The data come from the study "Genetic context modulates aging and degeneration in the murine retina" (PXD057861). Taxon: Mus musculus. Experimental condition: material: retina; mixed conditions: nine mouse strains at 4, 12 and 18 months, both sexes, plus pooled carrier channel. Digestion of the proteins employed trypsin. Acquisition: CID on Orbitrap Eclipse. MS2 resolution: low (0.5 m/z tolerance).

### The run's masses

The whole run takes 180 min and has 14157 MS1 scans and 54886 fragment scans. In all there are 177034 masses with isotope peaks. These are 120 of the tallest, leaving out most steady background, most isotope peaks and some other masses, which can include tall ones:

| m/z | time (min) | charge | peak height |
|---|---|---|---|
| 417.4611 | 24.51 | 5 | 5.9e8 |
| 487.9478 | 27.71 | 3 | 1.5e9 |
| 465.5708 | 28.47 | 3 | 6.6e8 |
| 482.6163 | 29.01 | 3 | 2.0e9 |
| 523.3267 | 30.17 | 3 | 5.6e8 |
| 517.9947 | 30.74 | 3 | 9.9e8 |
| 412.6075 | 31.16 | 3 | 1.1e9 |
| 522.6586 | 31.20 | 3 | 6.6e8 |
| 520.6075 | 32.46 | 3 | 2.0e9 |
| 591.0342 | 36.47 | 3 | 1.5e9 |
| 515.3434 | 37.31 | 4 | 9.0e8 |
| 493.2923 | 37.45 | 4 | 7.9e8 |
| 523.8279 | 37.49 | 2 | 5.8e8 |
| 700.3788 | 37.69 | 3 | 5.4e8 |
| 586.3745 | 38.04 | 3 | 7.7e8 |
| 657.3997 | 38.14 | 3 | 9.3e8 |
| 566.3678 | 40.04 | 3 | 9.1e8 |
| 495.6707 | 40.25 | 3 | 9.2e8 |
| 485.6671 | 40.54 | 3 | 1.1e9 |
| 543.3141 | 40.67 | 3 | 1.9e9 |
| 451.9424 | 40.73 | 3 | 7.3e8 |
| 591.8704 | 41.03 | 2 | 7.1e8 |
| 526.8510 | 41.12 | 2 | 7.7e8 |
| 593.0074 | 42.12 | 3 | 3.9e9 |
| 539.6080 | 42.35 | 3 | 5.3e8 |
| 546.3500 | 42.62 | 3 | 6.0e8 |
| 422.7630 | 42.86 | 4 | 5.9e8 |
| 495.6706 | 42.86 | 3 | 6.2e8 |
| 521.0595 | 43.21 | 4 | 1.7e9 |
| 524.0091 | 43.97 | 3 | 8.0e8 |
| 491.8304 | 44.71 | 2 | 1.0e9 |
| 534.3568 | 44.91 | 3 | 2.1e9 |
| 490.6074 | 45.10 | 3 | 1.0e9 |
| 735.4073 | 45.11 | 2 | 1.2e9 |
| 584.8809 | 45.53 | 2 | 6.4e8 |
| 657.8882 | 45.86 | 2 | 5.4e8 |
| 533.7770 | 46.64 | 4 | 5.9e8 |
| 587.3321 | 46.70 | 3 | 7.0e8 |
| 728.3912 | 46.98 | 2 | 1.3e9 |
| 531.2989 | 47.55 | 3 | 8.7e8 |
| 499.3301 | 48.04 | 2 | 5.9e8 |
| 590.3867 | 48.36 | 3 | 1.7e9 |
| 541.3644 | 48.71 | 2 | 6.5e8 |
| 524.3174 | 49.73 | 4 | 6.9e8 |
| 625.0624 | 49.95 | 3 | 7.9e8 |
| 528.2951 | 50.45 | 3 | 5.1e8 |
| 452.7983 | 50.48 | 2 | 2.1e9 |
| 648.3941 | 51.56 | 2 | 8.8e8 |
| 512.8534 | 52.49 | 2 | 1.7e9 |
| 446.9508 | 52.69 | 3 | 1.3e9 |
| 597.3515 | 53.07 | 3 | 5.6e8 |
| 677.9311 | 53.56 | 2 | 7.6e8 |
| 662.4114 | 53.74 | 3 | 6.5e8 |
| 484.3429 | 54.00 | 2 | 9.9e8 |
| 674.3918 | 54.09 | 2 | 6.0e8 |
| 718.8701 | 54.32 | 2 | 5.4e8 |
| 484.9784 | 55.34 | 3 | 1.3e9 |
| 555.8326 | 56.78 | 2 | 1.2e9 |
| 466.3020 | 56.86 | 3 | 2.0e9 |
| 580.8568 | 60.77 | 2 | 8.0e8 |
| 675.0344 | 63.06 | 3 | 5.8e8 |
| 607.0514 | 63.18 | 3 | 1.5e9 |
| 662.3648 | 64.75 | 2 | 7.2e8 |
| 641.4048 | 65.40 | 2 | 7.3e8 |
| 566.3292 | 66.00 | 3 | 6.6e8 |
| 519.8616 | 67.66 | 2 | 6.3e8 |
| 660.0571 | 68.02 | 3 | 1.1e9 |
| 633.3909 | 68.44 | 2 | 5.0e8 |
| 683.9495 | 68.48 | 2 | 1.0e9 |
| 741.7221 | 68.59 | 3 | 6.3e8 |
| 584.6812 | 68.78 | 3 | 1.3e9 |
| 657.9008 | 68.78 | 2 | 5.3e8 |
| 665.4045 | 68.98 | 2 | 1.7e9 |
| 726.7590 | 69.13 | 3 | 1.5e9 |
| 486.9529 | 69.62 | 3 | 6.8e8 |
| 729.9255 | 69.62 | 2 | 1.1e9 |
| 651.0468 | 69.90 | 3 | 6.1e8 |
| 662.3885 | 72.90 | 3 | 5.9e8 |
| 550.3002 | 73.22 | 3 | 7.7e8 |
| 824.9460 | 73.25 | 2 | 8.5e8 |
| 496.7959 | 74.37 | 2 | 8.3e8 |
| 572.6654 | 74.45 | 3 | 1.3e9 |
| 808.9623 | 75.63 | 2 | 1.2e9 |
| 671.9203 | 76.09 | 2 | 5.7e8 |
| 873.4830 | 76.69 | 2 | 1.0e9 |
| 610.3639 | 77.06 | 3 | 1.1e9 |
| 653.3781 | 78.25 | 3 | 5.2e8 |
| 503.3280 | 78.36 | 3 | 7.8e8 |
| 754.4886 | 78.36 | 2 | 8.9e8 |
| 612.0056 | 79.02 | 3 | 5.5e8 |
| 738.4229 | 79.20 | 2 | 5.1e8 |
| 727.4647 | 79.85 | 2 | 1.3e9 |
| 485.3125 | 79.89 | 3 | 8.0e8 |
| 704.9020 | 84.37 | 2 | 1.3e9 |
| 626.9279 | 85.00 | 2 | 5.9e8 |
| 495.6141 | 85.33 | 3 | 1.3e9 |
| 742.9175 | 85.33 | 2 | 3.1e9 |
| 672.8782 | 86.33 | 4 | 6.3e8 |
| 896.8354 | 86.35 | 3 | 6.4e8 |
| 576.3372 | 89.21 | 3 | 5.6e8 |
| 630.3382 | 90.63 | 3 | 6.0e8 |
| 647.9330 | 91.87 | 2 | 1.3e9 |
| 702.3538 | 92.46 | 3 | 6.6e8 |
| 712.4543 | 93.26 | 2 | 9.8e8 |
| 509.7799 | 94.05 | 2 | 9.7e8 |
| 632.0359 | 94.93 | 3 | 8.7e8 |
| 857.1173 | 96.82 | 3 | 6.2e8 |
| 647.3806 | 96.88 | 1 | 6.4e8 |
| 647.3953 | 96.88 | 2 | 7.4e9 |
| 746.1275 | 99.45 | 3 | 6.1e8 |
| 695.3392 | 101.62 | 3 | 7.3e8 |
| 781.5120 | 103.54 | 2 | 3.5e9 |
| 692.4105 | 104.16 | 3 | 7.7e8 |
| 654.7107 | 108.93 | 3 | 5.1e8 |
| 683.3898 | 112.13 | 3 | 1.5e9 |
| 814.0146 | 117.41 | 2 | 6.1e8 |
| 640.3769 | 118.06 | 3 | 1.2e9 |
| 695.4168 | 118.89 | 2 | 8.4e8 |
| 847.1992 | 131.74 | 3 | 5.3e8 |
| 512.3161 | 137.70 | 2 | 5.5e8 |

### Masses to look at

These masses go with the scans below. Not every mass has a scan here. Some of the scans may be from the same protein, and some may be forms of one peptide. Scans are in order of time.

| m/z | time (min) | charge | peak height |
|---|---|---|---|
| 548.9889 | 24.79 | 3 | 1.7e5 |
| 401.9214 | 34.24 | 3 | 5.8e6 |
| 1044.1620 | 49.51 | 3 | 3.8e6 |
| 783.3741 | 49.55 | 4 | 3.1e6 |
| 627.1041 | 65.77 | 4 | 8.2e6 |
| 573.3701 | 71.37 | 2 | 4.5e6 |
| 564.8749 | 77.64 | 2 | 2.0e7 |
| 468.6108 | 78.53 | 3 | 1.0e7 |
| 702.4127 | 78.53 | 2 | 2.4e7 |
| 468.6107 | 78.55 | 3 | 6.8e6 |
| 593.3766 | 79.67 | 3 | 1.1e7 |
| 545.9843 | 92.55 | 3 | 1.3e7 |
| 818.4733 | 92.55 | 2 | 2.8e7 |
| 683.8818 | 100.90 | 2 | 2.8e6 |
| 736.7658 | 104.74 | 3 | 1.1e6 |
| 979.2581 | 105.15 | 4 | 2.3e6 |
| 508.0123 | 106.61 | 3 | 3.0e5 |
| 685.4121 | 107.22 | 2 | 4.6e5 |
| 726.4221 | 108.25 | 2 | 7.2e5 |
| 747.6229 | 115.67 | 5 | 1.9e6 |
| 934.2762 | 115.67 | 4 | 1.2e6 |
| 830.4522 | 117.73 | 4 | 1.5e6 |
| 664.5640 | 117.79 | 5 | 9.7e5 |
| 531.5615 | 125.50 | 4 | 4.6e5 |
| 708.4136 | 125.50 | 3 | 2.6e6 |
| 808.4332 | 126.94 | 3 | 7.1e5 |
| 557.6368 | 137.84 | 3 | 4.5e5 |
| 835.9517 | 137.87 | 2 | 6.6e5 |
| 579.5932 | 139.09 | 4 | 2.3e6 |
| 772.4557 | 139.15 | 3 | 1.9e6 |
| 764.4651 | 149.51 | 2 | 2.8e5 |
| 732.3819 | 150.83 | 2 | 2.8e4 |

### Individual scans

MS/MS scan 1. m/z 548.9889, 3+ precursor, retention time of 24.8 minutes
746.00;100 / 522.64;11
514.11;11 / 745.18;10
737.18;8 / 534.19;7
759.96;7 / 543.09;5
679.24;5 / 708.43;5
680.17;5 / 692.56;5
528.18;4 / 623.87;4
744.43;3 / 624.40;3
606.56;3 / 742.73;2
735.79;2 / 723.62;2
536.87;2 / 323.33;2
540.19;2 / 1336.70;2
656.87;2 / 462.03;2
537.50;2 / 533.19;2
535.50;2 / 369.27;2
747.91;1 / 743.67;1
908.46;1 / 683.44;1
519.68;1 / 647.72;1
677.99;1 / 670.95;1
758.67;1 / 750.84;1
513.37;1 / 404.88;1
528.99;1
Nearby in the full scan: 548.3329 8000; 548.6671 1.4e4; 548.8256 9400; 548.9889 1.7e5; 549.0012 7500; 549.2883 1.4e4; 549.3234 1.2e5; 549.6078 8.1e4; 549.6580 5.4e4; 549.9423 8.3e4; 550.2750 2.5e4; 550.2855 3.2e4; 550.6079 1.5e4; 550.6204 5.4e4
Fragment matches: y9 = 908.46, b1 +[TMTpro]-K[TMTpro] = 737.18, b6^2 = 606.56, b8^2 +TA = 692.56, b9^2 +S = 735.79, parent-H2O^3 = 543.09
Plausible peptides:
  [TMTpro]-K[TMTpro]ANSTTTASR, 0.90
Protein: Bromodomain-containing protein 3 (Brd3, Q8K2F0)

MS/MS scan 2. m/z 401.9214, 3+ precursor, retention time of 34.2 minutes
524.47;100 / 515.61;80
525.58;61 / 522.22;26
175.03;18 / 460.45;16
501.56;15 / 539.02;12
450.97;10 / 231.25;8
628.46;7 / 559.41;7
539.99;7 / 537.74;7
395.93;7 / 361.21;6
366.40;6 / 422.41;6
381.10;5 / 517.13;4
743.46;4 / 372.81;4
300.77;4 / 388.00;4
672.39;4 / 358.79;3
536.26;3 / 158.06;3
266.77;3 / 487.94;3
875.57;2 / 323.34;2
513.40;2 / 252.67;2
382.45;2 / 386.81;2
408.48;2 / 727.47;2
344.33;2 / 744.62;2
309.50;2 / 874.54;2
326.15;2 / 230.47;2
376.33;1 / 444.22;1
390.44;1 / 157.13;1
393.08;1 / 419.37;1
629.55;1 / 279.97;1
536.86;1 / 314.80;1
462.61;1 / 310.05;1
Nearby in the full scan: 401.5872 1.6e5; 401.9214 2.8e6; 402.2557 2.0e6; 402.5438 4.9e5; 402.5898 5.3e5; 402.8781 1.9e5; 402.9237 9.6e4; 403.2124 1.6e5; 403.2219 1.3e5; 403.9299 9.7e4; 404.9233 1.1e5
Fragment matches: y1 +R = 175.03, y3 +GE = 361.21, y4 +V = 460.45, y5 +V = 559.41, y6 +I = 672.39, y7 +A = 743.46, b2^2 +[TMTpro]-RA = 266.77, b3^2 +I = 323.34, b5^2 +VV = 422.41, b6^2 +G = 450.97, b7^2 +E = 515.61, y1-NH3 = 158.06, b3-NH3 = 628.46, b3-NH3 13C = 629.55
Plausible peptides:
  [TMTpro]-RAIVVGER, 0.99
Protein: Retinol-binding protein 3 (Rbp3, P49194)

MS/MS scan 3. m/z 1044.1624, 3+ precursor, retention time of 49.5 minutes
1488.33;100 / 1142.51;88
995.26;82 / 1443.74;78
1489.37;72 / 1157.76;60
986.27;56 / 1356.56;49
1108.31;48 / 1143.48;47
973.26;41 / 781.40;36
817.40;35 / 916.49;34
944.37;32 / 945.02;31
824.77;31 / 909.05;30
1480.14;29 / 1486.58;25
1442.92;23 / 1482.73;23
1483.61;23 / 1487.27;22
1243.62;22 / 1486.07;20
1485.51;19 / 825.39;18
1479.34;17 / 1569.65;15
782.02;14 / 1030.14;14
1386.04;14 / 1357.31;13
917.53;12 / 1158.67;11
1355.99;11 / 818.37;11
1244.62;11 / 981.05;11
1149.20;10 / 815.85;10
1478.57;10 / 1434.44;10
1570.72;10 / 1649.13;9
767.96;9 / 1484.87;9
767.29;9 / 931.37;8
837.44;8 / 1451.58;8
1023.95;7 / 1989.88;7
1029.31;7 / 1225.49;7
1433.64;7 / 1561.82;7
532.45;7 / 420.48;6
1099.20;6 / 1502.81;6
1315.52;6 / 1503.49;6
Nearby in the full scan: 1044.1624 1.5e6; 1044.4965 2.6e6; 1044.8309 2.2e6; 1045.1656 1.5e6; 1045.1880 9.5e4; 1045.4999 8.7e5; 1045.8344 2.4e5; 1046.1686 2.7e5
Fragment matches: y7 = 817.40, y8 +V = 916.49, y10 +PE = 1142.51, y11 +T = 1243.62, y14 +PAA = 1482.73, y15 +S = 1569.65, y26^2 = 1356.56, b5 = 837.44, b7^2 +PE = 532.45, b12 = 1561.82, b12^2 = 781.40, b13^2 +S = 824.77, b15^2 +PA = 909.05, b16^2 +A = 944.37, b17^2 +T = 995.26, b19^2 +PE = 1108.31, b20^2 +V = 1157.76, b24^2 = 1386.04, b26^2 +DA = 1478.57, b13-H2O^2 = 815.85, b25-H2O^2 = 1434.44, y7 13C = 818.37, y10 13C = 1143.48, y11 13C = 1244.62, y14 13C = 1483.61, y15 13C = 1570.72
Plausible peptides:
  [TMTpro]-DSSSRPETGPNESPAATPEVPTEEDAR, 0.99
Protein: Retinol-binding protein 3 (Rbp3, P49194)

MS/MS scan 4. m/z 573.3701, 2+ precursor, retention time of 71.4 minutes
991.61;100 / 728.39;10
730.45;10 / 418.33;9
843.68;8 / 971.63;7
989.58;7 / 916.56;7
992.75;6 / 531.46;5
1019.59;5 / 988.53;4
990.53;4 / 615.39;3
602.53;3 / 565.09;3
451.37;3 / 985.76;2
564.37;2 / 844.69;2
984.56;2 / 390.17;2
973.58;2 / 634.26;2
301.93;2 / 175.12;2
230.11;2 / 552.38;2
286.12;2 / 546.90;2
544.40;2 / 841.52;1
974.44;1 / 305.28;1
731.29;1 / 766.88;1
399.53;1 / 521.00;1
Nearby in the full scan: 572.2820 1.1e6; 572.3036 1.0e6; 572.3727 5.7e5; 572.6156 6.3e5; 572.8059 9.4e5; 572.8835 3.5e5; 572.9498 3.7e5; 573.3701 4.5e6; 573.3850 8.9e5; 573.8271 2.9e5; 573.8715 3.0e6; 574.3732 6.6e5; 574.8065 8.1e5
Fragment matches: y5 = 615.39, y6 +L = 728.39, b1 +[TMTpro]-L = 418.33, b2 +L = 531.46, b3 +A = 602.53, b4 +Q = 730.45, b5 +I = 843.68, b6 +Q = 971.63, parent-H2O^2 = 564.37, b4 13C = 731.29, b5 13C = 844.69
Plausible peptides:
  [TMTpro]-LLAQIQR, 0.99
Protein: Retinol-binding protein 3 (Rbp3, P49194)

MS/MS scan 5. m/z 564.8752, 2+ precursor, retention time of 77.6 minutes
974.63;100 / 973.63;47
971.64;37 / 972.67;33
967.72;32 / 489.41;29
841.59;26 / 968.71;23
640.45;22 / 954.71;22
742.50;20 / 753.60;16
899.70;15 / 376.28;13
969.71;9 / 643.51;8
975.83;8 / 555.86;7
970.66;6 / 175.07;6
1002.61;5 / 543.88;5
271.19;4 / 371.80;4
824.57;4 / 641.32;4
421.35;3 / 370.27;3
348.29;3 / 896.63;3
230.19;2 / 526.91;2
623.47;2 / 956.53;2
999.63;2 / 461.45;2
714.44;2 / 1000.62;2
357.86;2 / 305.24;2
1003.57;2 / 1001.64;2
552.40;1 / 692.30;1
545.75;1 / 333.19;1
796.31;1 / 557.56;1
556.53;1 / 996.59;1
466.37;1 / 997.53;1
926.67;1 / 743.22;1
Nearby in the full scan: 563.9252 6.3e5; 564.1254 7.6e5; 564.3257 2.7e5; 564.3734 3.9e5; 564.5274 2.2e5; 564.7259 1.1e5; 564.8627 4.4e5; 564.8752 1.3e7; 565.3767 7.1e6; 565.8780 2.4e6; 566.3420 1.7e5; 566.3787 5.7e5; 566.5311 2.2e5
Fragment matches: y1 +R = 175.07, y6 = 640.45, y7 +L = 753.60, b1 +[TMTpro]-A = 376.28, b2 +L = 489.41, b4 +PG = 643.51, b5 +V = 742.50, b6 +V = 841.59, b7 +L = 954.71, y2-NH3 = 271.19, y3-NH3 = 370.27, y6-NH3 = 623.47, b6-NH3 = 824.57, a1 = 348.29, a2 = 461.45, parent-H2O^2 = 555.86, y6 13C = 641.32
Plausible peptides:
  [TMTpro]-ALPGVVLR, 0.99
Protein: Retinol-binding protein 3 (Rbp3, P49194)

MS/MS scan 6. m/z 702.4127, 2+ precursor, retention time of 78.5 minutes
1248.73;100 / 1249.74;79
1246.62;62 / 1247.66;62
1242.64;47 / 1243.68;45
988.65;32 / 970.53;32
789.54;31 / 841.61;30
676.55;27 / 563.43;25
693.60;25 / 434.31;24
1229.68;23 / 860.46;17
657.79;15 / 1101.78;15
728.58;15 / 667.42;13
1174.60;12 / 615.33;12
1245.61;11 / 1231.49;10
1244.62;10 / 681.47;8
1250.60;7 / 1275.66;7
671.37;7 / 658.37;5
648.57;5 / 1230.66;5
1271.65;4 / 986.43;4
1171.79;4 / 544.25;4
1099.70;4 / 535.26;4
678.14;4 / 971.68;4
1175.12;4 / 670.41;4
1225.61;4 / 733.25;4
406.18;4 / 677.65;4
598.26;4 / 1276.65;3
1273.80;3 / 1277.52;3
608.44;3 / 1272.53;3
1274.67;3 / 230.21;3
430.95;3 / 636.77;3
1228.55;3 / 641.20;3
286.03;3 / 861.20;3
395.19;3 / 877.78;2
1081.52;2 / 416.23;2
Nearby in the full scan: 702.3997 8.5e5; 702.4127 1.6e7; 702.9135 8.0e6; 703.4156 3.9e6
Against scan 4, the neutral mass is about 258.09 Da heavier. The peaks in common include that scan's y5 and y6. Shifted by that mass: that scan's b1 to 676.55 (b3 here), b2 to 789.54 (b4 here), b3 to 860.46 (b5 here), b4 to 988.65 (b6 here), b5 to 1101.78 (b7 here).
Fragment matches: y3 +IQR = 416.23, y4 +Q = 544.25, y5 +A = 615.33, y6 +L = 728.58, y7 +L = 841.61, y8 +E = 970.53, b1 +[TMTpro]-E = 434.31, b2 +E = 563.43, b3 +L = 676.55, b4 +L = 789.54, b5 +A = 860.46, b6 +Q = 988.65, b7 +I = 1101.78, b8 +Q = 1229.68, b3-H2O = 658.37, a1 = 406.18, a2 = 535.26, a3 = 648.57, parent-H2O^2 = 693.60, b3 13C = 677.65, b8 13C = 1230.66
Plausible peptides:
  [TMTpro]-EELLAQIQR, 0.99
Protein: Retinol-binding protein 3 (Rbp3, P49194)

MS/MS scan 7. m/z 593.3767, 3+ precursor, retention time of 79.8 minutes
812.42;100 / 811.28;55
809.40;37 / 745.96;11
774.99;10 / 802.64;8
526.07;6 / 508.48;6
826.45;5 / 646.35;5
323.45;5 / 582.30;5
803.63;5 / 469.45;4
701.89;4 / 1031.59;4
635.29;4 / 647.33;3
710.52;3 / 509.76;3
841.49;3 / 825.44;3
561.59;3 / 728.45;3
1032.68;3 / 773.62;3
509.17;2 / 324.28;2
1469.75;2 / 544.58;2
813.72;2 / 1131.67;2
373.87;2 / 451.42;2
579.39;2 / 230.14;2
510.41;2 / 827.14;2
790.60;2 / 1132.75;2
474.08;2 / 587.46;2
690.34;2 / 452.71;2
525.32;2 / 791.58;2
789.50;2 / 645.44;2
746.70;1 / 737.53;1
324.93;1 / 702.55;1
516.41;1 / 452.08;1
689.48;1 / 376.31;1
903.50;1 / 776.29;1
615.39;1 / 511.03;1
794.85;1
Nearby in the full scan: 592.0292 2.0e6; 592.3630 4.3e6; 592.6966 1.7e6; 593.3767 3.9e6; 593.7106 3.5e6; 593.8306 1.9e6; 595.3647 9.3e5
Fragment matches: y5 = 615.39, y6 +L = 728.45, y7 +I = 841.49, b4^2 = 526.07, b5^2 +L = 582.30, b6^2 +Q = 646.35, b7^2 +Q = 710.52, b8^2 +A = 745.96, b9^2 +L = 802.64
Plausible peptides:
  [TMTpro]-AK[TMTpro]EILQQALR, 0.90
Protein: Retinol-binding protein 3 (Rbp3, P49194)

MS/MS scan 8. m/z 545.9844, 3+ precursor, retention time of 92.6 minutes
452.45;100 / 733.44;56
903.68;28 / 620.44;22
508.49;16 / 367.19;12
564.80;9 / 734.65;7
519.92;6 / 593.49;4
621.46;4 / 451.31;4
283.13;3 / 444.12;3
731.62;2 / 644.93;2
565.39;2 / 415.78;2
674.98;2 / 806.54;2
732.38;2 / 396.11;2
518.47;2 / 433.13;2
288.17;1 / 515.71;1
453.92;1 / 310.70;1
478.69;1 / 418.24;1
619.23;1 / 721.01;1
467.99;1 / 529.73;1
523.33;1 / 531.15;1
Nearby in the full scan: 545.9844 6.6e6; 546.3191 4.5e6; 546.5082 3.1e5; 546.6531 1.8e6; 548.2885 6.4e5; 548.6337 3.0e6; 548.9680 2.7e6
Fragment matches: y3 +YLR = 451.31, y8 = 903.68, y8^2 = 452.45, b3 +[TMTpro]-TDV = 620.44, b4 +L = 733.44, b8^2 = 564.80, b9^2 +G = 593.49, b11^2 +YL = 731.62, b4^2 or y6-NH3^2 = 367.19, y4 or b7^2 = 508.49
Plausible peptides:
  [TMTpro]-TDVLPGQLGYLR, 0.99
Protein: Retinol-binding protein 3 (Rbp3, P49194)

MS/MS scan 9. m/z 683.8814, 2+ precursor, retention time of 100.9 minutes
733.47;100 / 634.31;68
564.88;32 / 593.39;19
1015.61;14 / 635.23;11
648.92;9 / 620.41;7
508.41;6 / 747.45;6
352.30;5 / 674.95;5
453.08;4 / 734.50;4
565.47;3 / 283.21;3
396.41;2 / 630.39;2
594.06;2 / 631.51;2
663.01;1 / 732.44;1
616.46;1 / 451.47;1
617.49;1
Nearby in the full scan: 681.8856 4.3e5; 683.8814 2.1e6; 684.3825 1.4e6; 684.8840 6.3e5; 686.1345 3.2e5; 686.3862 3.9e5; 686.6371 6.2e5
Against scan 8, this peptide measures about 269.18 Da lighter. Recurring here: scan 8's b3 and b4. Shifted by that mass: that scan's y8 to 634.31 (y6 here).
Fragment matches: y3 +LGY = 352.30, y6 +PGQ = 634.31, y7 +L = 747.45, b3 +[TMTpro]-TDV = 620.41, b4 +L = 733.47, b7 +PGQ = 1015.61, parent-H2O^2 = 674.95, y6 13C = 635.23, b4 13C = 734.50
Plausible peptides:
  [TMTpro]-TDVLPGQLGY, 0.85
Protein: Retinol-binding protein 3 (Rbp3, P49194)

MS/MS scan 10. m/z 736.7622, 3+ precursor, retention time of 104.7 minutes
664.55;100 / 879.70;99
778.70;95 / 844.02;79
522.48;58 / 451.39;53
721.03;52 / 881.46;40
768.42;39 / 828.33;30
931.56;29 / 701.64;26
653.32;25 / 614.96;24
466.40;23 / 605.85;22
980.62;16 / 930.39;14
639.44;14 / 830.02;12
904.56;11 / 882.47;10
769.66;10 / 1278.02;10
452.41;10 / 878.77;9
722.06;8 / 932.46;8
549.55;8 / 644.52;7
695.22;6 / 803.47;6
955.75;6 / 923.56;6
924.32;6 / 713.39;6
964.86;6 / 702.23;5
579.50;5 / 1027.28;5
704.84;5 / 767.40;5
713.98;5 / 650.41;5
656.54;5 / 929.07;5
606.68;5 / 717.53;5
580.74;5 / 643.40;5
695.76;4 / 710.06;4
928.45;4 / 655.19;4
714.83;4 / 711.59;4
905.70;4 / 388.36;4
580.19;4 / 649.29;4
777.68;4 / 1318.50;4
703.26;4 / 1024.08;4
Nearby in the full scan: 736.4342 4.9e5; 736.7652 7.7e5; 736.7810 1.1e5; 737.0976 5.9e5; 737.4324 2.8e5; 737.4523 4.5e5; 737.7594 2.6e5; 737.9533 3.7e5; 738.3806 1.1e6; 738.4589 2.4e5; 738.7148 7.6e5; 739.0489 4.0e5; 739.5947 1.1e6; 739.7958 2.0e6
Fragment matches: y1 +K[TMTpro] = 451.39, y2 +A = 522.48, y3 +M = 653.32, y4 +D = 768.42, y5 +L = 881.46, y6 +V = 980.62, y9 +PSL = 1278.02, y9^2 = 639.44, b3 +[TMTpro]-THL = 656.54, b4 +F = 803.47, b5 +Q = 931.56, b5^2 = 466.40, b8^2 +PSL = 614.96, b9^2 +V = 664.55, b10^2 +L = 721.03, b11^2 +D = 778.70, b12^2 +M = 844.02, b13^2 +A = 879.70, b8-H2O^2 = 605.85, y1 13C = 452.41, y5 13C = 882.47, b5 13C = 932.46
Plausible peptides:
  [TMTpro]-THLFQPSLVLDMAK[TMTpro], 0.99
Protein: Retinol-binding protein 3 (Rbp3, P49194)

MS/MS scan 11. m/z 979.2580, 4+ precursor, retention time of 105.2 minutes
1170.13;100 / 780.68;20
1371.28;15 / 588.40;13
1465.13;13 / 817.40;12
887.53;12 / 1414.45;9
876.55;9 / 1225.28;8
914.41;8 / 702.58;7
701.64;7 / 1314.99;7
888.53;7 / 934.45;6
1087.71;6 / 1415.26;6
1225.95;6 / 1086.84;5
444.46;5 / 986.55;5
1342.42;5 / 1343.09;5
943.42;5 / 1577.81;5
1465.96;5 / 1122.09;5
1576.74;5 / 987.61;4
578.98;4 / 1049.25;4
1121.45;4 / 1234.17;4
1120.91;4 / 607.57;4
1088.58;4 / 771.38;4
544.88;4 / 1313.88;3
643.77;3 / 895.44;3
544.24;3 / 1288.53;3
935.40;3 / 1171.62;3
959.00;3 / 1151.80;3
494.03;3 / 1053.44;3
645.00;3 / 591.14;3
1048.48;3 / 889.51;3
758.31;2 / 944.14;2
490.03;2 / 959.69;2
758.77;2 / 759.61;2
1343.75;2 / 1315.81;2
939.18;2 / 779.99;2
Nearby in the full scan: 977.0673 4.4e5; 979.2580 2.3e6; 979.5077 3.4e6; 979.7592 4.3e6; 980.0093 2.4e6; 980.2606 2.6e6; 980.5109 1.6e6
Fragment matches: y7 = 771.38, y8 +Y = 934.45, y22^2 = 1313.88, y23^2 +G = 1342.42, y25^2 +SG = 1414.45, y26^2 +T = 1465.13, b3 +[TMTpro]-ALV = 588.40, b6 +IGE = 887.53, b7 +V = 986.55, b8 +T = 1087.71, b13 = 1576.74, y15^2 or y22^3 = 876.55, b6 13C = 888.53, y8 13C = 935.40, b7 13C = 987.61, b8 13C = 1088.58, b13 13C = 1577.81
Plausible peptides:
  [TMTpro]-ALVIGEVTSGGC[Carbamidomethyl]QPPQTYHVDDTHLYITIPTAR, 0.99
Protein: Retinol-binding protein 3 (Rbp3, P49194)

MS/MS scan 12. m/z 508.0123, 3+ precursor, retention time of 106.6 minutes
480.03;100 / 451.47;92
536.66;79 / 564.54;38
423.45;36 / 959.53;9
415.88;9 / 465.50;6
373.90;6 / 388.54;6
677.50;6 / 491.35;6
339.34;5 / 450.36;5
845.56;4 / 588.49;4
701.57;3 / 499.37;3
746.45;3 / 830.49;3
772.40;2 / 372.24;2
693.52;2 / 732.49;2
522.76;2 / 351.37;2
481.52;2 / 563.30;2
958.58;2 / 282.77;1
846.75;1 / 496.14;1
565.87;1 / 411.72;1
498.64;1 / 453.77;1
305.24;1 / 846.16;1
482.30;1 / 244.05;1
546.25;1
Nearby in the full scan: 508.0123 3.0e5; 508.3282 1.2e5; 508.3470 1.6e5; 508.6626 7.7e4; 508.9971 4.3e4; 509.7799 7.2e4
Fragment matches: y1 +K[TMTpro] = 451.47, y2 +L = 564.54, y3 +L = 677.50, y3^2 = 339.34, b4 = 746.45, b4^2 = 373.90, b5 +V = 845.56, b5^2 = 423.45, b6^2 +L = 480.03, b7^2 +L = 536.66
Plausible peptides:
  [TMTpro]-SQLIVLLK[TMTpro], 0.99
Protein: H(+)/Cl(-) exchange transporter 7 (Clcn7, O70496)

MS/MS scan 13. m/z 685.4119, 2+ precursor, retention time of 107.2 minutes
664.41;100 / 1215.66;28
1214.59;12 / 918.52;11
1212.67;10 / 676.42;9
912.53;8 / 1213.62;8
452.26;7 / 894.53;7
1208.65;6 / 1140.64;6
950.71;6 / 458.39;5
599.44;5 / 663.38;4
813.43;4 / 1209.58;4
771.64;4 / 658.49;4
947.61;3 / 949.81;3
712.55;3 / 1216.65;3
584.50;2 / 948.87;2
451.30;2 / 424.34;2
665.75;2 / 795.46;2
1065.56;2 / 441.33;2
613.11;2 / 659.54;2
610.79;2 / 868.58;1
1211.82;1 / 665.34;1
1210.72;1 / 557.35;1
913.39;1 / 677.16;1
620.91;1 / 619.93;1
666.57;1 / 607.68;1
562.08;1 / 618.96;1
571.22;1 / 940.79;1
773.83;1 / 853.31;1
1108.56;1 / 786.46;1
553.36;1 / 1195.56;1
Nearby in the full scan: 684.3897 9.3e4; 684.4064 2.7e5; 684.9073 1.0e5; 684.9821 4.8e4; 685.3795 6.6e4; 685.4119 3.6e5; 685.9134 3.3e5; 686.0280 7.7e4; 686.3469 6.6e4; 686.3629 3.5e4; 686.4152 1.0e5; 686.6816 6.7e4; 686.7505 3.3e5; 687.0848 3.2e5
Fragment matches: y4 = 458.39, y6 +TV = 658.49, y7 +L = 771.64, y8 +F = 918.52, b1 +[TMTpro]-F = 452.26, b2 +F = 599.44, b3 +L = 712.55, b4 +T = 813.43, b5 +V = 912.53, b5-H2O = 894.53, a1 = 424.34, parent-H2O^2 = 676.42, y6 13C = 659.54, b5 13C = 913.39
Plausible peptides:
  [TMTpro]-FFLTVPVSR, 0.99
Protein: Retinol-binding protein 3 (Rbp3, P49194)

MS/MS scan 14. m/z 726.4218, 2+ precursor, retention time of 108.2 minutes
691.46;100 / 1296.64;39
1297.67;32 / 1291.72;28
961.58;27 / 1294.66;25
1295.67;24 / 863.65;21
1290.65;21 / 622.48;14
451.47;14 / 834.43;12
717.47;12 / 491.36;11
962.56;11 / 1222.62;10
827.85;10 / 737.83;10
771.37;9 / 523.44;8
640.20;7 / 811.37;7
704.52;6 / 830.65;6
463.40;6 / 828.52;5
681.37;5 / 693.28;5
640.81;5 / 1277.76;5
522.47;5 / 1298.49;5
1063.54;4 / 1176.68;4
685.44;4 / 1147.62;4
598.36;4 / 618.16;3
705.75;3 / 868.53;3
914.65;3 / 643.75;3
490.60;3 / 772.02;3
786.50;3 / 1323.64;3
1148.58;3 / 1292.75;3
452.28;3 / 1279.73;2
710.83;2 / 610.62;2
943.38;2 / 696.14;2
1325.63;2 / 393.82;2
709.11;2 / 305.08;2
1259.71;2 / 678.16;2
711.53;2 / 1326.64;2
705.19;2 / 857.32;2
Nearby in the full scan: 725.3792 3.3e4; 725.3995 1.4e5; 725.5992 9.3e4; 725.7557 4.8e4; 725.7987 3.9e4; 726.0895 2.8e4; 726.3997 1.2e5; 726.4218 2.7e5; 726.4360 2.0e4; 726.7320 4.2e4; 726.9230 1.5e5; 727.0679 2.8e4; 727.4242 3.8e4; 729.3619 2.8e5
Fragment matches: y7 = 830.65, y8 +M = 961.58, b1 +[TMTpro]-W = 491.36, b2 +M = 622.48, b4 +VI = 834.43, b6 +QT = 1063.54, b7 +L = 1176.68, b8 +T = 1277.76, b8-H2O = 1259.71, a1 = 463.40, parent-H2O^2 = 717.47
Plausible peptides:
  [TMTpro]-WMVIQTLTR, 0.99
Protein: Brefeldin A-inhibited guanine nucleotide-exchange protein 1 (Arfgef1, G3X9K3) (or a close relative)

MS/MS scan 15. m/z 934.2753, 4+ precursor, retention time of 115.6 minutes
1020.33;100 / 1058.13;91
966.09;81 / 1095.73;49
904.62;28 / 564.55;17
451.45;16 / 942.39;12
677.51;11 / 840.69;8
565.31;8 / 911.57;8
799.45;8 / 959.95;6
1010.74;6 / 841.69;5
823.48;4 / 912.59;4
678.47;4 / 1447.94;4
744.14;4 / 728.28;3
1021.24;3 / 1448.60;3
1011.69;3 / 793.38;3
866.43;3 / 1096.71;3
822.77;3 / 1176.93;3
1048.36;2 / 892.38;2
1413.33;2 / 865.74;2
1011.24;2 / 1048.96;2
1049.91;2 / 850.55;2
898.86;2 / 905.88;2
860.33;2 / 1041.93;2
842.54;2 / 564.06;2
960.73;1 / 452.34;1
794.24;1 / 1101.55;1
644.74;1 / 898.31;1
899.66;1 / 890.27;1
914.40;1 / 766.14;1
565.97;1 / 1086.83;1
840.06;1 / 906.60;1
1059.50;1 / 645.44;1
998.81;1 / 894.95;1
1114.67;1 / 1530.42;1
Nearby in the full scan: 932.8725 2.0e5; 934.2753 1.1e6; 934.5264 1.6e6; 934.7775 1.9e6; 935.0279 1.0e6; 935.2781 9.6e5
Fragment matches: y1 +K[TMTpro] = 451.45, y2 +L = 564.55, y3 +I = 677.51, y4 +Y = 840.69, y5 +A = 911.57, b21^3 = 904.62, b23^2 +IA = 1447.94, b24^3 +Y = 1020.33, b26^3 +IL = 1095.73, y1 13C = 452.34, y3 13C = 678.47, y4 13C = 841.69, y5 13C = 912.59
Plausible peptides:
  [TMTpro]-YSADK[TMTpro]DVVVLTSGHTGGVAEDIAYILK[TMTpro], 0.99
Protein: Retinol-binding protein 3 (Rbp3, P49194)

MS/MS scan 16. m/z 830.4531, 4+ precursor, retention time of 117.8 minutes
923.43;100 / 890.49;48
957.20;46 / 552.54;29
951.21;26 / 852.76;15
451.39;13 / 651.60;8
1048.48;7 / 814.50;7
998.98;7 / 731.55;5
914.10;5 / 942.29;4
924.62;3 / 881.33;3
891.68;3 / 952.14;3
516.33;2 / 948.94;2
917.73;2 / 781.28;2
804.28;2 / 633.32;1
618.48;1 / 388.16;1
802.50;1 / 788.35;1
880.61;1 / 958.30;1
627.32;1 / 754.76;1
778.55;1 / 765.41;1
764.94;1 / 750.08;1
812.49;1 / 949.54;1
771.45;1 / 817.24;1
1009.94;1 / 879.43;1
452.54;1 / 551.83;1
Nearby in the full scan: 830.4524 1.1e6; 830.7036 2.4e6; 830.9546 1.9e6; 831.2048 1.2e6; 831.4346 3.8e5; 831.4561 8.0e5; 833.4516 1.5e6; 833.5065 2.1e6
Fragment matches: y1 +K[TMTpro] = 451.39, y2 +T = 552.54, y3 +V = 651.60, b16^2 = 998.98, b17^2 +V = 1048.48, b20^3 +SEE = 814.50, b21^3 +D = 852.76, b22^3 +L = 890.49, b23^3 +V = 923.43, b24^3 +T = 957.20, b24-H2O^3 = 951.21, y1 13C = 452.54
Plausible peptides:
  [TMTpro]-VPGLLHHLASMDYSAVVSEEDLVTK[TMTpro], 0.90
Protein: Retinol-binding protein 3 (Rbp3, P49194)

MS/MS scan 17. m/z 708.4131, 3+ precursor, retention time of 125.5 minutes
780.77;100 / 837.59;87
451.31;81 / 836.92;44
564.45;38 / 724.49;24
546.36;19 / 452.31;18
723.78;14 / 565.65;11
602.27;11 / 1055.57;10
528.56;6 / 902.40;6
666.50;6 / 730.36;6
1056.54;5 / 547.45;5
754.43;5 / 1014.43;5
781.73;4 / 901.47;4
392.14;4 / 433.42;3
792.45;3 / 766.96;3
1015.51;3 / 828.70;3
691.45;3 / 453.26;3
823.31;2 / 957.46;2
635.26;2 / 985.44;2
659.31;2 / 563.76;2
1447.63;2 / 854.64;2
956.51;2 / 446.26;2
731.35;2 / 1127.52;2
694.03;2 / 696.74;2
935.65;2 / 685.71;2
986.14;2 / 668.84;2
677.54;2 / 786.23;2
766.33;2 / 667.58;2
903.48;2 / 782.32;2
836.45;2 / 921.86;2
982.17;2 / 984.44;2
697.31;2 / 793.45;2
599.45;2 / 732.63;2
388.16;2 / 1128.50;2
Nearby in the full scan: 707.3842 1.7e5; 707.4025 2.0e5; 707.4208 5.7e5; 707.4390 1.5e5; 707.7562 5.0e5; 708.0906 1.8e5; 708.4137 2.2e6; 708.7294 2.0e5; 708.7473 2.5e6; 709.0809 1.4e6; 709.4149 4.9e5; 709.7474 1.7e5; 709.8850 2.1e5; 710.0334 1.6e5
Fragment matches: y1 +K[TMTpro] = 451.31, y2 +I = 564.45, y4 +DL = 792.45, b2 +[TMTpro]-QI = 546.36, b4 +PS = 730.36, b6 +PE = 956.51, b7 +V = 1055.57, b8^2 +F = 602.27, b9^2 +E = 666.50, b10^2 +D = 723.78, b11^2 +L = 780.77, b12^2 +I = 836.92, y1 13C = 452.31, b4 13C = 731.35, y4 13C = 793.45, b7 13C = 1056.54
Plausible peptides:
  [TMTpro]-QIPSPEVFEDLIK[TMTpro], 0.99
Protein: Retinol-binding protein 3 (Rbp3, P49194)

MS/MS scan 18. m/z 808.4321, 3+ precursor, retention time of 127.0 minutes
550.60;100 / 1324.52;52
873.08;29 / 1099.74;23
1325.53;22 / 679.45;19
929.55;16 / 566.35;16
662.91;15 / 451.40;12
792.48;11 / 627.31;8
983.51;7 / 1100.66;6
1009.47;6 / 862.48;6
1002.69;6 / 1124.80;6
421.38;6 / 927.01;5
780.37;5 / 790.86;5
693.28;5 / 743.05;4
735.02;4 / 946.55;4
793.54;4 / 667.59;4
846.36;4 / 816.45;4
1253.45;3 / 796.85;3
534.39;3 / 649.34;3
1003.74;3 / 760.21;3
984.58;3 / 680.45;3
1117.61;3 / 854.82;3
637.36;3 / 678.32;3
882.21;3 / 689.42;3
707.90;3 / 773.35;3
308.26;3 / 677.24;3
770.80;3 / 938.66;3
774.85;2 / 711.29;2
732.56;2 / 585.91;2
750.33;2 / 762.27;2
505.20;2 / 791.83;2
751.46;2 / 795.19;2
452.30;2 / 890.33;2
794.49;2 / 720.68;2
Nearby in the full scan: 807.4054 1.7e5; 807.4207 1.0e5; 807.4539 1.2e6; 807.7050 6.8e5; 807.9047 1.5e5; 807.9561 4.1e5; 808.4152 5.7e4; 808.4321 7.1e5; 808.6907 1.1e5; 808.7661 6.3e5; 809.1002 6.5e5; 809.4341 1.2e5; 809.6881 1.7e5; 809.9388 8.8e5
Fragment matches: y1 +K[TMTpro] = 451.40, y2 +D = 566.35, y3 +L = 679.45, y4 +L = 792.48, y6 +PI = 1002.69, y7 +P = 1099.74, y7^2 = 550.60, y8^2 +A = 585.91, y10^2 +DE = 707.90, b4 = 862.48, b5 +F = 1009.47, b7^2 +DE = 627.31, b8 +A = 1324.52, b8^2 = 662.91, b11^2 +PPI = 816.45, b12^2 +L = 873.08, b13^2 +L = 929.55, b2-H2O = 534.39, y1 13C = 452.30, y3 13C = 680.45, y4 13C = 793.54, y6 13C = 1003.74, y7 13C = 1100.66, b8 13C = 1325.53
Plausible peptides:
  [TMTpro]-C[Carbamidomethyl]SYFFDEAPPILLDK[TMTpro], 0.99
Protein: Retinol-binding protein 3 (Rbp3, P49194)

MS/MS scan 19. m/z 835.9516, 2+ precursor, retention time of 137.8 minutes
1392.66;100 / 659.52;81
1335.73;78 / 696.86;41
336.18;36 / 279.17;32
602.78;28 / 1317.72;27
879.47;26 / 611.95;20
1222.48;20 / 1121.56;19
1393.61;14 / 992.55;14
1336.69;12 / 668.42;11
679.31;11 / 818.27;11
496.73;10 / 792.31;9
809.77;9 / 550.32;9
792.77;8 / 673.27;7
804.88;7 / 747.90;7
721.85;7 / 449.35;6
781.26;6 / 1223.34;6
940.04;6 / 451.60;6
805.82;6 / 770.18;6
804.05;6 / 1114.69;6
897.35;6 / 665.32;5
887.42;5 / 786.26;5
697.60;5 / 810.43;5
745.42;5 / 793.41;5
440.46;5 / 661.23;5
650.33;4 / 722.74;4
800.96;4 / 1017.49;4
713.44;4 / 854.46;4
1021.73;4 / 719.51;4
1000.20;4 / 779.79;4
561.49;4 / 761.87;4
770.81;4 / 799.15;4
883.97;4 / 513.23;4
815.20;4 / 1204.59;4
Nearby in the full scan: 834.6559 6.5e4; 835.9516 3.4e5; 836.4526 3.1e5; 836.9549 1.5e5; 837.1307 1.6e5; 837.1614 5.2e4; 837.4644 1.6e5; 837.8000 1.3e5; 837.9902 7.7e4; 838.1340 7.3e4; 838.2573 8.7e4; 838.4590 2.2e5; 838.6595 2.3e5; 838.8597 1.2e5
Fragment matches: y2 +PY = 279.17, y3 +G = 336.18, y4 +L = 449.35, y5 +T = 550.32, y6 +E = 679.31, y7 +L = 792.31, b6 = 879.47, b7 +L = 992.55, b8 +E = 1121.56, b10 +TL = 1335.73, b11 +G = 1392.66, y6-H2O = 661.23, b9-H2O = 1204.59, b10-H2O = 1317.72, b10 13C = 1336.69, b11 13C = 1393.61
Plausible peptides:
  [TMTpro]-FADAAVLETLGPY, 0.99
Protein: Retinol-binding protein 3 (Rbp3, P49194)

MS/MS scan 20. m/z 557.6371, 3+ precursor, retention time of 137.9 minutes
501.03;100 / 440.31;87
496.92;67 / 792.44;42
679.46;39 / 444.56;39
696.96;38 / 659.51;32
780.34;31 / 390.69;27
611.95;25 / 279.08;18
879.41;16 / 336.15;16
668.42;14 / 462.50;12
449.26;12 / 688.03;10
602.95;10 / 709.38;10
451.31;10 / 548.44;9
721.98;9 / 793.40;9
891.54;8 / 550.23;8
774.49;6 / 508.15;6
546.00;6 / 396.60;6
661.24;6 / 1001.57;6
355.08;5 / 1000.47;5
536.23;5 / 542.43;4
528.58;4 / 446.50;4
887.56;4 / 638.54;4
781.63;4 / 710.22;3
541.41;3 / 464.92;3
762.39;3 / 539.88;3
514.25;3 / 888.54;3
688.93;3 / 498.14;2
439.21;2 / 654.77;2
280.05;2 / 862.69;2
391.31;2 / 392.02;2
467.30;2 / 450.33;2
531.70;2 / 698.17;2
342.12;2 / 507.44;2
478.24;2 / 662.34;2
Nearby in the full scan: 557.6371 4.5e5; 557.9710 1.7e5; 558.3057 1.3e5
Same neutral mass as scan 19, at another charge and at about the same time. Recurring here: that scan's b6, y2, y3, y4, y5, y6 and y7.
Fragment matches: y2 +PY = 279.08, y3 +G = 336.15, y4 +L = 449.26, y5 +T = 550.23, y6 +E = 679.46, y7 +L = 792.44, y8 +V = 891.54, b4 = 709.38, b5 +A = 780.34, b5^2 = 390.69, b6 +V = 879.41, b6^2 = 440.31, b7^2 +L = 496.92, b9^2 +ET = 611.95, b10^2 +L = 668.42, b11^2 +G = 696.96, b5-H2O = 762.39, b9-H2O^2 = 602.95, b10-H2O^2 = 659.51, b11-H2O^2 = 688.03, y4 13C = 450.33, b4 13C = 710.22, y7 13C = 793.40
Plausible peptides:
  [TMTpro]-FADAAVLETLGPY, 0.99
Protein: Retinol-binding protein 3 (Rbp3, P49194)

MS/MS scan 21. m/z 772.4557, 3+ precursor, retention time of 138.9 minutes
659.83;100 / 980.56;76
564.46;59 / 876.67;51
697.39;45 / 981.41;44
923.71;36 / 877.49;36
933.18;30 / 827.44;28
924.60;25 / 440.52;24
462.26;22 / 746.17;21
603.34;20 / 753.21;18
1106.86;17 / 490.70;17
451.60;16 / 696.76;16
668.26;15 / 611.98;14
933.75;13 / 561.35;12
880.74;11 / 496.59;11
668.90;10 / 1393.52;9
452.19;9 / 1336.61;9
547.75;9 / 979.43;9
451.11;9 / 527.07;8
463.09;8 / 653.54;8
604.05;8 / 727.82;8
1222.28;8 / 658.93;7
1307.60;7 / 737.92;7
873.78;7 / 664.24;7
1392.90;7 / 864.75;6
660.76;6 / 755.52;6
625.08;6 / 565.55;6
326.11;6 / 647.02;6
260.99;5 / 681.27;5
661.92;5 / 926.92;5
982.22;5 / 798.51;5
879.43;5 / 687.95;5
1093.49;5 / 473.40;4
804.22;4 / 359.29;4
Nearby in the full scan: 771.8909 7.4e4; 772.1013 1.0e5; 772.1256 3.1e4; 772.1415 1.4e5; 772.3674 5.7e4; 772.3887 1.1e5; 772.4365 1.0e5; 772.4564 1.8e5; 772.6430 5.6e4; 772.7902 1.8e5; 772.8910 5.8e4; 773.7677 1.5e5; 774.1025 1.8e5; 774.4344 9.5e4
Compared with scan 20, this peptide measures about 644.46 Da heavier. Recurring here: that scan's b6, b6^2, b9^2, b10^2 and b11^2. Moved by the same mass: scan 20's y2 to 923.71 (y5 here), y3 to 980.56 (y6 here).
Fragment matches: y1 +K[TMTpro] = 451.60, y2 +L = 564.46, y5 +PYV = 923.71, y6 +G = 980.56, y7^2 +L = 547.75, y12^2 = 804.22, b1 +[TMTpro]-F = 452.19, b6 = 879.43, b6^2 = 440.52, b8^2 +LE = 561.35, b9^2 +T = 611.98, b10^2 +L = 668.26, b11 +G = 1392.90, b11^2 = 696.76, b13^2 +PY = 827.44, b14^2 +V = 876.67, y9-H2O^2 = 653.54, b10-H2O^2 = 659.83, b11-H2O^2 = 687.95, y2 13C = 565.55, y5 13C = 924.60, y6 13C = 981.41
Plausible peptides:
  [TMTpro]-FADAAVLETLGPYVLK[TMTpro], 0.99
Protein: Retinol-binding protein 3 (Rbp3, P49194)

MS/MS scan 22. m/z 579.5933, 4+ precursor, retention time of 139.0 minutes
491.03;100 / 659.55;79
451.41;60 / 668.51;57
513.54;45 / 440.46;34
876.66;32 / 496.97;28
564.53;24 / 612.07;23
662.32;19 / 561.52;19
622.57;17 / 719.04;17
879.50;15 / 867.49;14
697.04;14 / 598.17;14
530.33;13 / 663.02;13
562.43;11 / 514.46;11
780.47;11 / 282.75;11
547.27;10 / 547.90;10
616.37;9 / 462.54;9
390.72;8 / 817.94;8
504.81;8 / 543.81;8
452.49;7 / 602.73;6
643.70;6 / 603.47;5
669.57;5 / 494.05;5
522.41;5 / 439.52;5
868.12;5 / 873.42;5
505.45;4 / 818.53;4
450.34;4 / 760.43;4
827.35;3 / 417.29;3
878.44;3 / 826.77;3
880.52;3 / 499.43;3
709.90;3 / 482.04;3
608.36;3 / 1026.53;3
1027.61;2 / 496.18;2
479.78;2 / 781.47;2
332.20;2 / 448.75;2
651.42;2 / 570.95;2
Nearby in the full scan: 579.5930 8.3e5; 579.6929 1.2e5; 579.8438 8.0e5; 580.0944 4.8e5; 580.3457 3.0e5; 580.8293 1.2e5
The same neutral mass as scan 21, at another charge and at about the same time. Recurring here: scan 21's b6^2, b8^2, b9^2, b10^2, b11^2, b14^2, y1 and y2.
Fragment matches: y1 +K[TMTpro] = 451.41, y2 +L = 564.53, y2^2 = 282.75, y5^2 +PYV = 462.54, y6^2 +G = 491.03, y8^2 +TL = 598.17, y9^2 +E = 662.32, y10^2 +L = 719.04, b5 = 780.47, b6 +V = 879.50, b6^2 = 440.46, b7^2 +L = 496.97, b8^2 +E = 561.52, b9^2 +T = 612.07, b10^2 +L = 668.51, b11^2 +G = 697.04, b14^2 +PYV = 876.66, b10-H2O^2 = 659.55, b13-H2O^2 = 817.94, b14-H2O^2 = 867.49, y2-NH3 or y7^2 = 547.27, b5 13C = 781.47, b6 13C = 880.52
Plausible peptides:
  [TMTpro]-FADAAVLETLGPYVLK[TMTpro], 0.99
Protein: Retinol-binding protein 3 (Rbp3, P49194)

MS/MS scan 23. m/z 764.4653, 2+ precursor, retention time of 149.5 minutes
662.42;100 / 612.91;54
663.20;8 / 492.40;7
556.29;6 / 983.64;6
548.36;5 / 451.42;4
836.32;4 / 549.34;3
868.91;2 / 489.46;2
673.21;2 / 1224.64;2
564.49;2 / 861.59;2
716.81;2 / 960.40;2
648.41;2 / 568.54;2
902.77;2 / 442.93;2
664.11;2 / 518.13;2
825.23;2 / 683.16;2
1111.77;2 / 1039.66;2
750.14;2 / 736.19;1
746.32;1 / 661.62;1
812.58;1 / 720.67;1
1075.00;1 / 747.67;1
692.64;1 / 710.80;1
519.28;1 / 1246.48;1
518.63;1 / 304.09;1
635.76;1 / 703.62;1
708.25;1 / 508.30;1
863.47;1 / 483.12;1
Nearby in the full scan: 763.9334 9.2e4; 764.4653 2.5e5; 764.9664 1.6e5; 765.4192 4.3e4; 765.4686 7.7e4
Fragment matches: b2 +[TMTpro]-AI = 489.46, b7 = 983.64, b9 +QL = 1224.64
Plausible peptides:
  [TMTpro]-AIGPQLVQLVW, 0.70
Protein: Retinol-binding protein 3 (Rbp3, P49194), if the peptide is right

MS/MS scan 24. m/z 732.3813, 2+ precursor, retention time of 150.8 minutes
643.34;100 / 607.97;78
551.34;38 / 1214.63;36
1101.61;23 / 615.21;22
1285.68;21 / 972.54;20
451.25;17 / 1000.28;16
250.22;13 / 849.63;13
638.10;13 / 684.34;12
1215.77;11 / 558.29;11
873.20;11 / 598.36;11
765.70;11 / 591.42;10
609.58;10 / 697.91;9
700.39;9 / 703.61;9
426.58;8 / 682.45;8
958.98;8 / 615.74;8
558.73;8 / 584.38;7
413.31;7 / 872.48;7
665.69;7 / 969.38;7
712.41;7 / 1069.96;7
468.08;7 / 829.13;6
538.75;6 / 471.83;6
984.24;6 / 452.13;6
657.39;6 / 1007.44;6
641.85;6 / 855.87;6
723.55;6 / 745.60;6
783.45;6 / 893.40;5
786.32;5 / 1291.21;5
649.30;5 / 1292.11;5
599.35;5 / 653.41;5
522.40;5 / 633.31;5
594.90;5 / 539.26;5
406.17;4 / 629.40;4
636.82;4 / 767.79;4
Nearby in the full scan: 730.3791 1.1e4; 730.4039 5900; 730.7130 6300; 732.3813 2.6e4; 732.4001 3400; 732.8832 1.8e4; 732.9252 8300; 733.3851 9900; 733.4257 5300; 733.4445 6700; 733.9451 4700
Fragment matches: y2 +AC[Carbamidomethyl] = 250.22, b2 +[TMTpro]-YF = 615.21, b5 +LPF = 972.54, b6 +E = 1101.61, b7 +L = 1214.63, b8 +A = 1285.68, a3 = 700.39, parent-H2O^2 = 723.55, b7 13C = 1215.77
Plausible peptides:
  [TMTpro]-YFLPFELAC[Carbamidomethyl], 0.99
Protein: Brefeldin A-inhibited guanine nucleotide-exchange protein 1 (Arfgef1, G3X9K3) (or a close relative)

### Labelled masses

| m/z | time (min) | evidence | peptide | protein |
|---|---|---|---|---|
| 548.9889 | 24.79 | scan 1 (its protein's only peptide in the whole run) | [TMTpro]-K[TMTpro]ANSTTTASR | Brd3 (rests on one peptide) |
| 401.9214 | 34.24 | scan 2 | [TMTpro]-RAIVVGER | Rbp3 |
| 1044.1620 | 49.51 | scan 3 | [TMTpro]-DSSSRPETGPNESPAATPEVPTEEDAR | Rbp3 |
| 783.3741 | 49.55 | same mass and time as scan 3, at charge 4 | [TMTpro]-DSSSRPETGPNESPAATPEVPTEEDAR | Rbp3 |
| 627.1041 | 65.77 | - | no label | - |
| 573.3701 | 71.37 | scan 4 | [TMTpro]-LLAQIQR | Rbp3 |
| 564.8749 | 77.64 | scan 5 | [TMTpro]-ALPGVVLR | Rbp3 |
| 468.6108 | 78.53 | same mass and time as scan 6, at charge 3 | [TMTpro]-EELLAQIQR | Rbp3 |
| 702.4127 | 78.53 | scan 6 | [TMTpro]-EELLAQIQR | Rbp3 |
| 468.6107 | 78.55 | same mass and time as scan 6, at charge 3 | [TMTpro]-EELLAQIQR | Rbp3 |
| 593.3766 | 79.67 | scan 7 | [TMTpro]-AK[TMTpro]EILQQALR | Rbp3 |
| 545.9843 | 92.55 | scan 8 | [TMTpro]-TDVLPGQLGYLR | Rbp3 |
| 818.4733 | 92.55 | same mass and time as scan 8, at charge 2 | [TMTpro]-TDVLPGQLGYLR | Rbp3 |
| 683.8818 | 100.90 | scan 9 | [TMTpro]-TDVLPGQLGY | Rbp3 |
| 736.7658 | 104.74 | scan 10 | [TMTpro]-THLFQPSLVLDMAK[TMTpro] | Rbp3 |
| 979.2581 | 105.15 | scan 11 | [TMTpro]-ALVIGEVTSGGC[Carbamidomethyl]QPPQTYHVDDTHLYITIPTAR | Rbp3 |
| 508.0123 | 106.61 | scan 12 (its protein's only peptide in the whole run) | [TMTpro]-SQLIVLLK[TMTpro] | Clcn7 (rests on one peptide) |
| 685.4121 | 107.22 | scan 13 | [TMTpro]-FFLTVPVSR | Rbp3 |
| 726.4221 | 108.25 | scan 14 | [TMTpro]-WMVIQTLTR | Arfgef1 (or a close relative) |
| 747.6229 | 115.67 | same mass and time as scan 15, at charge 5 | [TMTpro]-YSADK[TMTpro]DVVVLTSGHTGGVAEDIAYILK[TMTpro] | Rbp3 |
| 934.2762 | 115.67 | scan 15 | [TMTpro]-YSADK[TMTpro]DVVVLTSGHTGGVAEDIAYILK[TMTpro] | Rbp3 |
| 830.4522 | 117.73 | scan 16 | [TMTpro]-VPGLLHHLASMDYSAVVSEEDLVTK[TMTpro] | Rbp3 |
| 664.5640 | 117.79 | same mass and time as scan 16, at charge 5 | [TMTpro]-VPGLLHHLASMDYSAVVSEEDLVTK[TMTpro] | Rbp3 |
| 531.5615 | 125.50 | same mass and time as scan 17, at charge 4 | [TMTpro]-QIPSPEVFEDLIK[TMTpro] | Rbp3 |
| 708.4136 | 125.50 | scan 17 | [TMTpro]-QIPSPEVFEDLIK[TMTpro] | Rbp3 |
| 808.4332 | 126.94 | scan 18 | [TMTpro]-C[Carbamidomethyl]SYFFDEAPPILLDK[TMTpro] | Rbp3 |
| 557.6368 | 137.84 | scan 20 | [TMTpro]-FADAAVLETLGPY | Rbp3 |
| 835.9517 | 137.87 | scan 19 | [TMTpro]-FADAAVLETLGPY | Rbp3 |
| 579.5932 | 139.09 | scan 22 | [TMTpro]-FADAAVLETLGPYVLK[TMTpro] | Rbp3 |
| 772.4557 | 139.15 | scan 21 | [TMTpro]-FADAAVLETLGPYVLK[TMTpro] | Rbp3 |
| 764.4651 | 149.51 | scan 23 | [TMTpro]-AIGPQLVQLVW (uncertain) | Rbp3, if the peptide is right |
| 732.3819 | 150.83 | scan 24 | [TMTpro]-YFLPFELAC[Carbamidomethyl] | Arfgef1 (or a close relative) |

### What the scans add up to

- Scans 2, 3, 4, 5, 6, 7, 8, 9, 10, 11, 13, 15, 16, 17, 18, 19, 20, 21 and 22: 17 peptides of Retinol-binding protein 3 (Rbp3, P49194). These scans cover residues 20-33, 111-119, 221-247, 251-258, 276-284, 325-332, 347-371, 394-420, 445-460, 734-745, 1016-1028, 1094-1108, 1162-1194 and 1224-1233 of its 1234 residues. Scan 23 may belong here too.
- Scans 14 and 24: 2 peptides of Brefeldin A-inhibited guanine nucleotide-exchange protein 1 (Arfgef1, G3X9K3). These scans cover residues 80-88 and 543-551 of its 1846 residues. Each could also come from a close relative.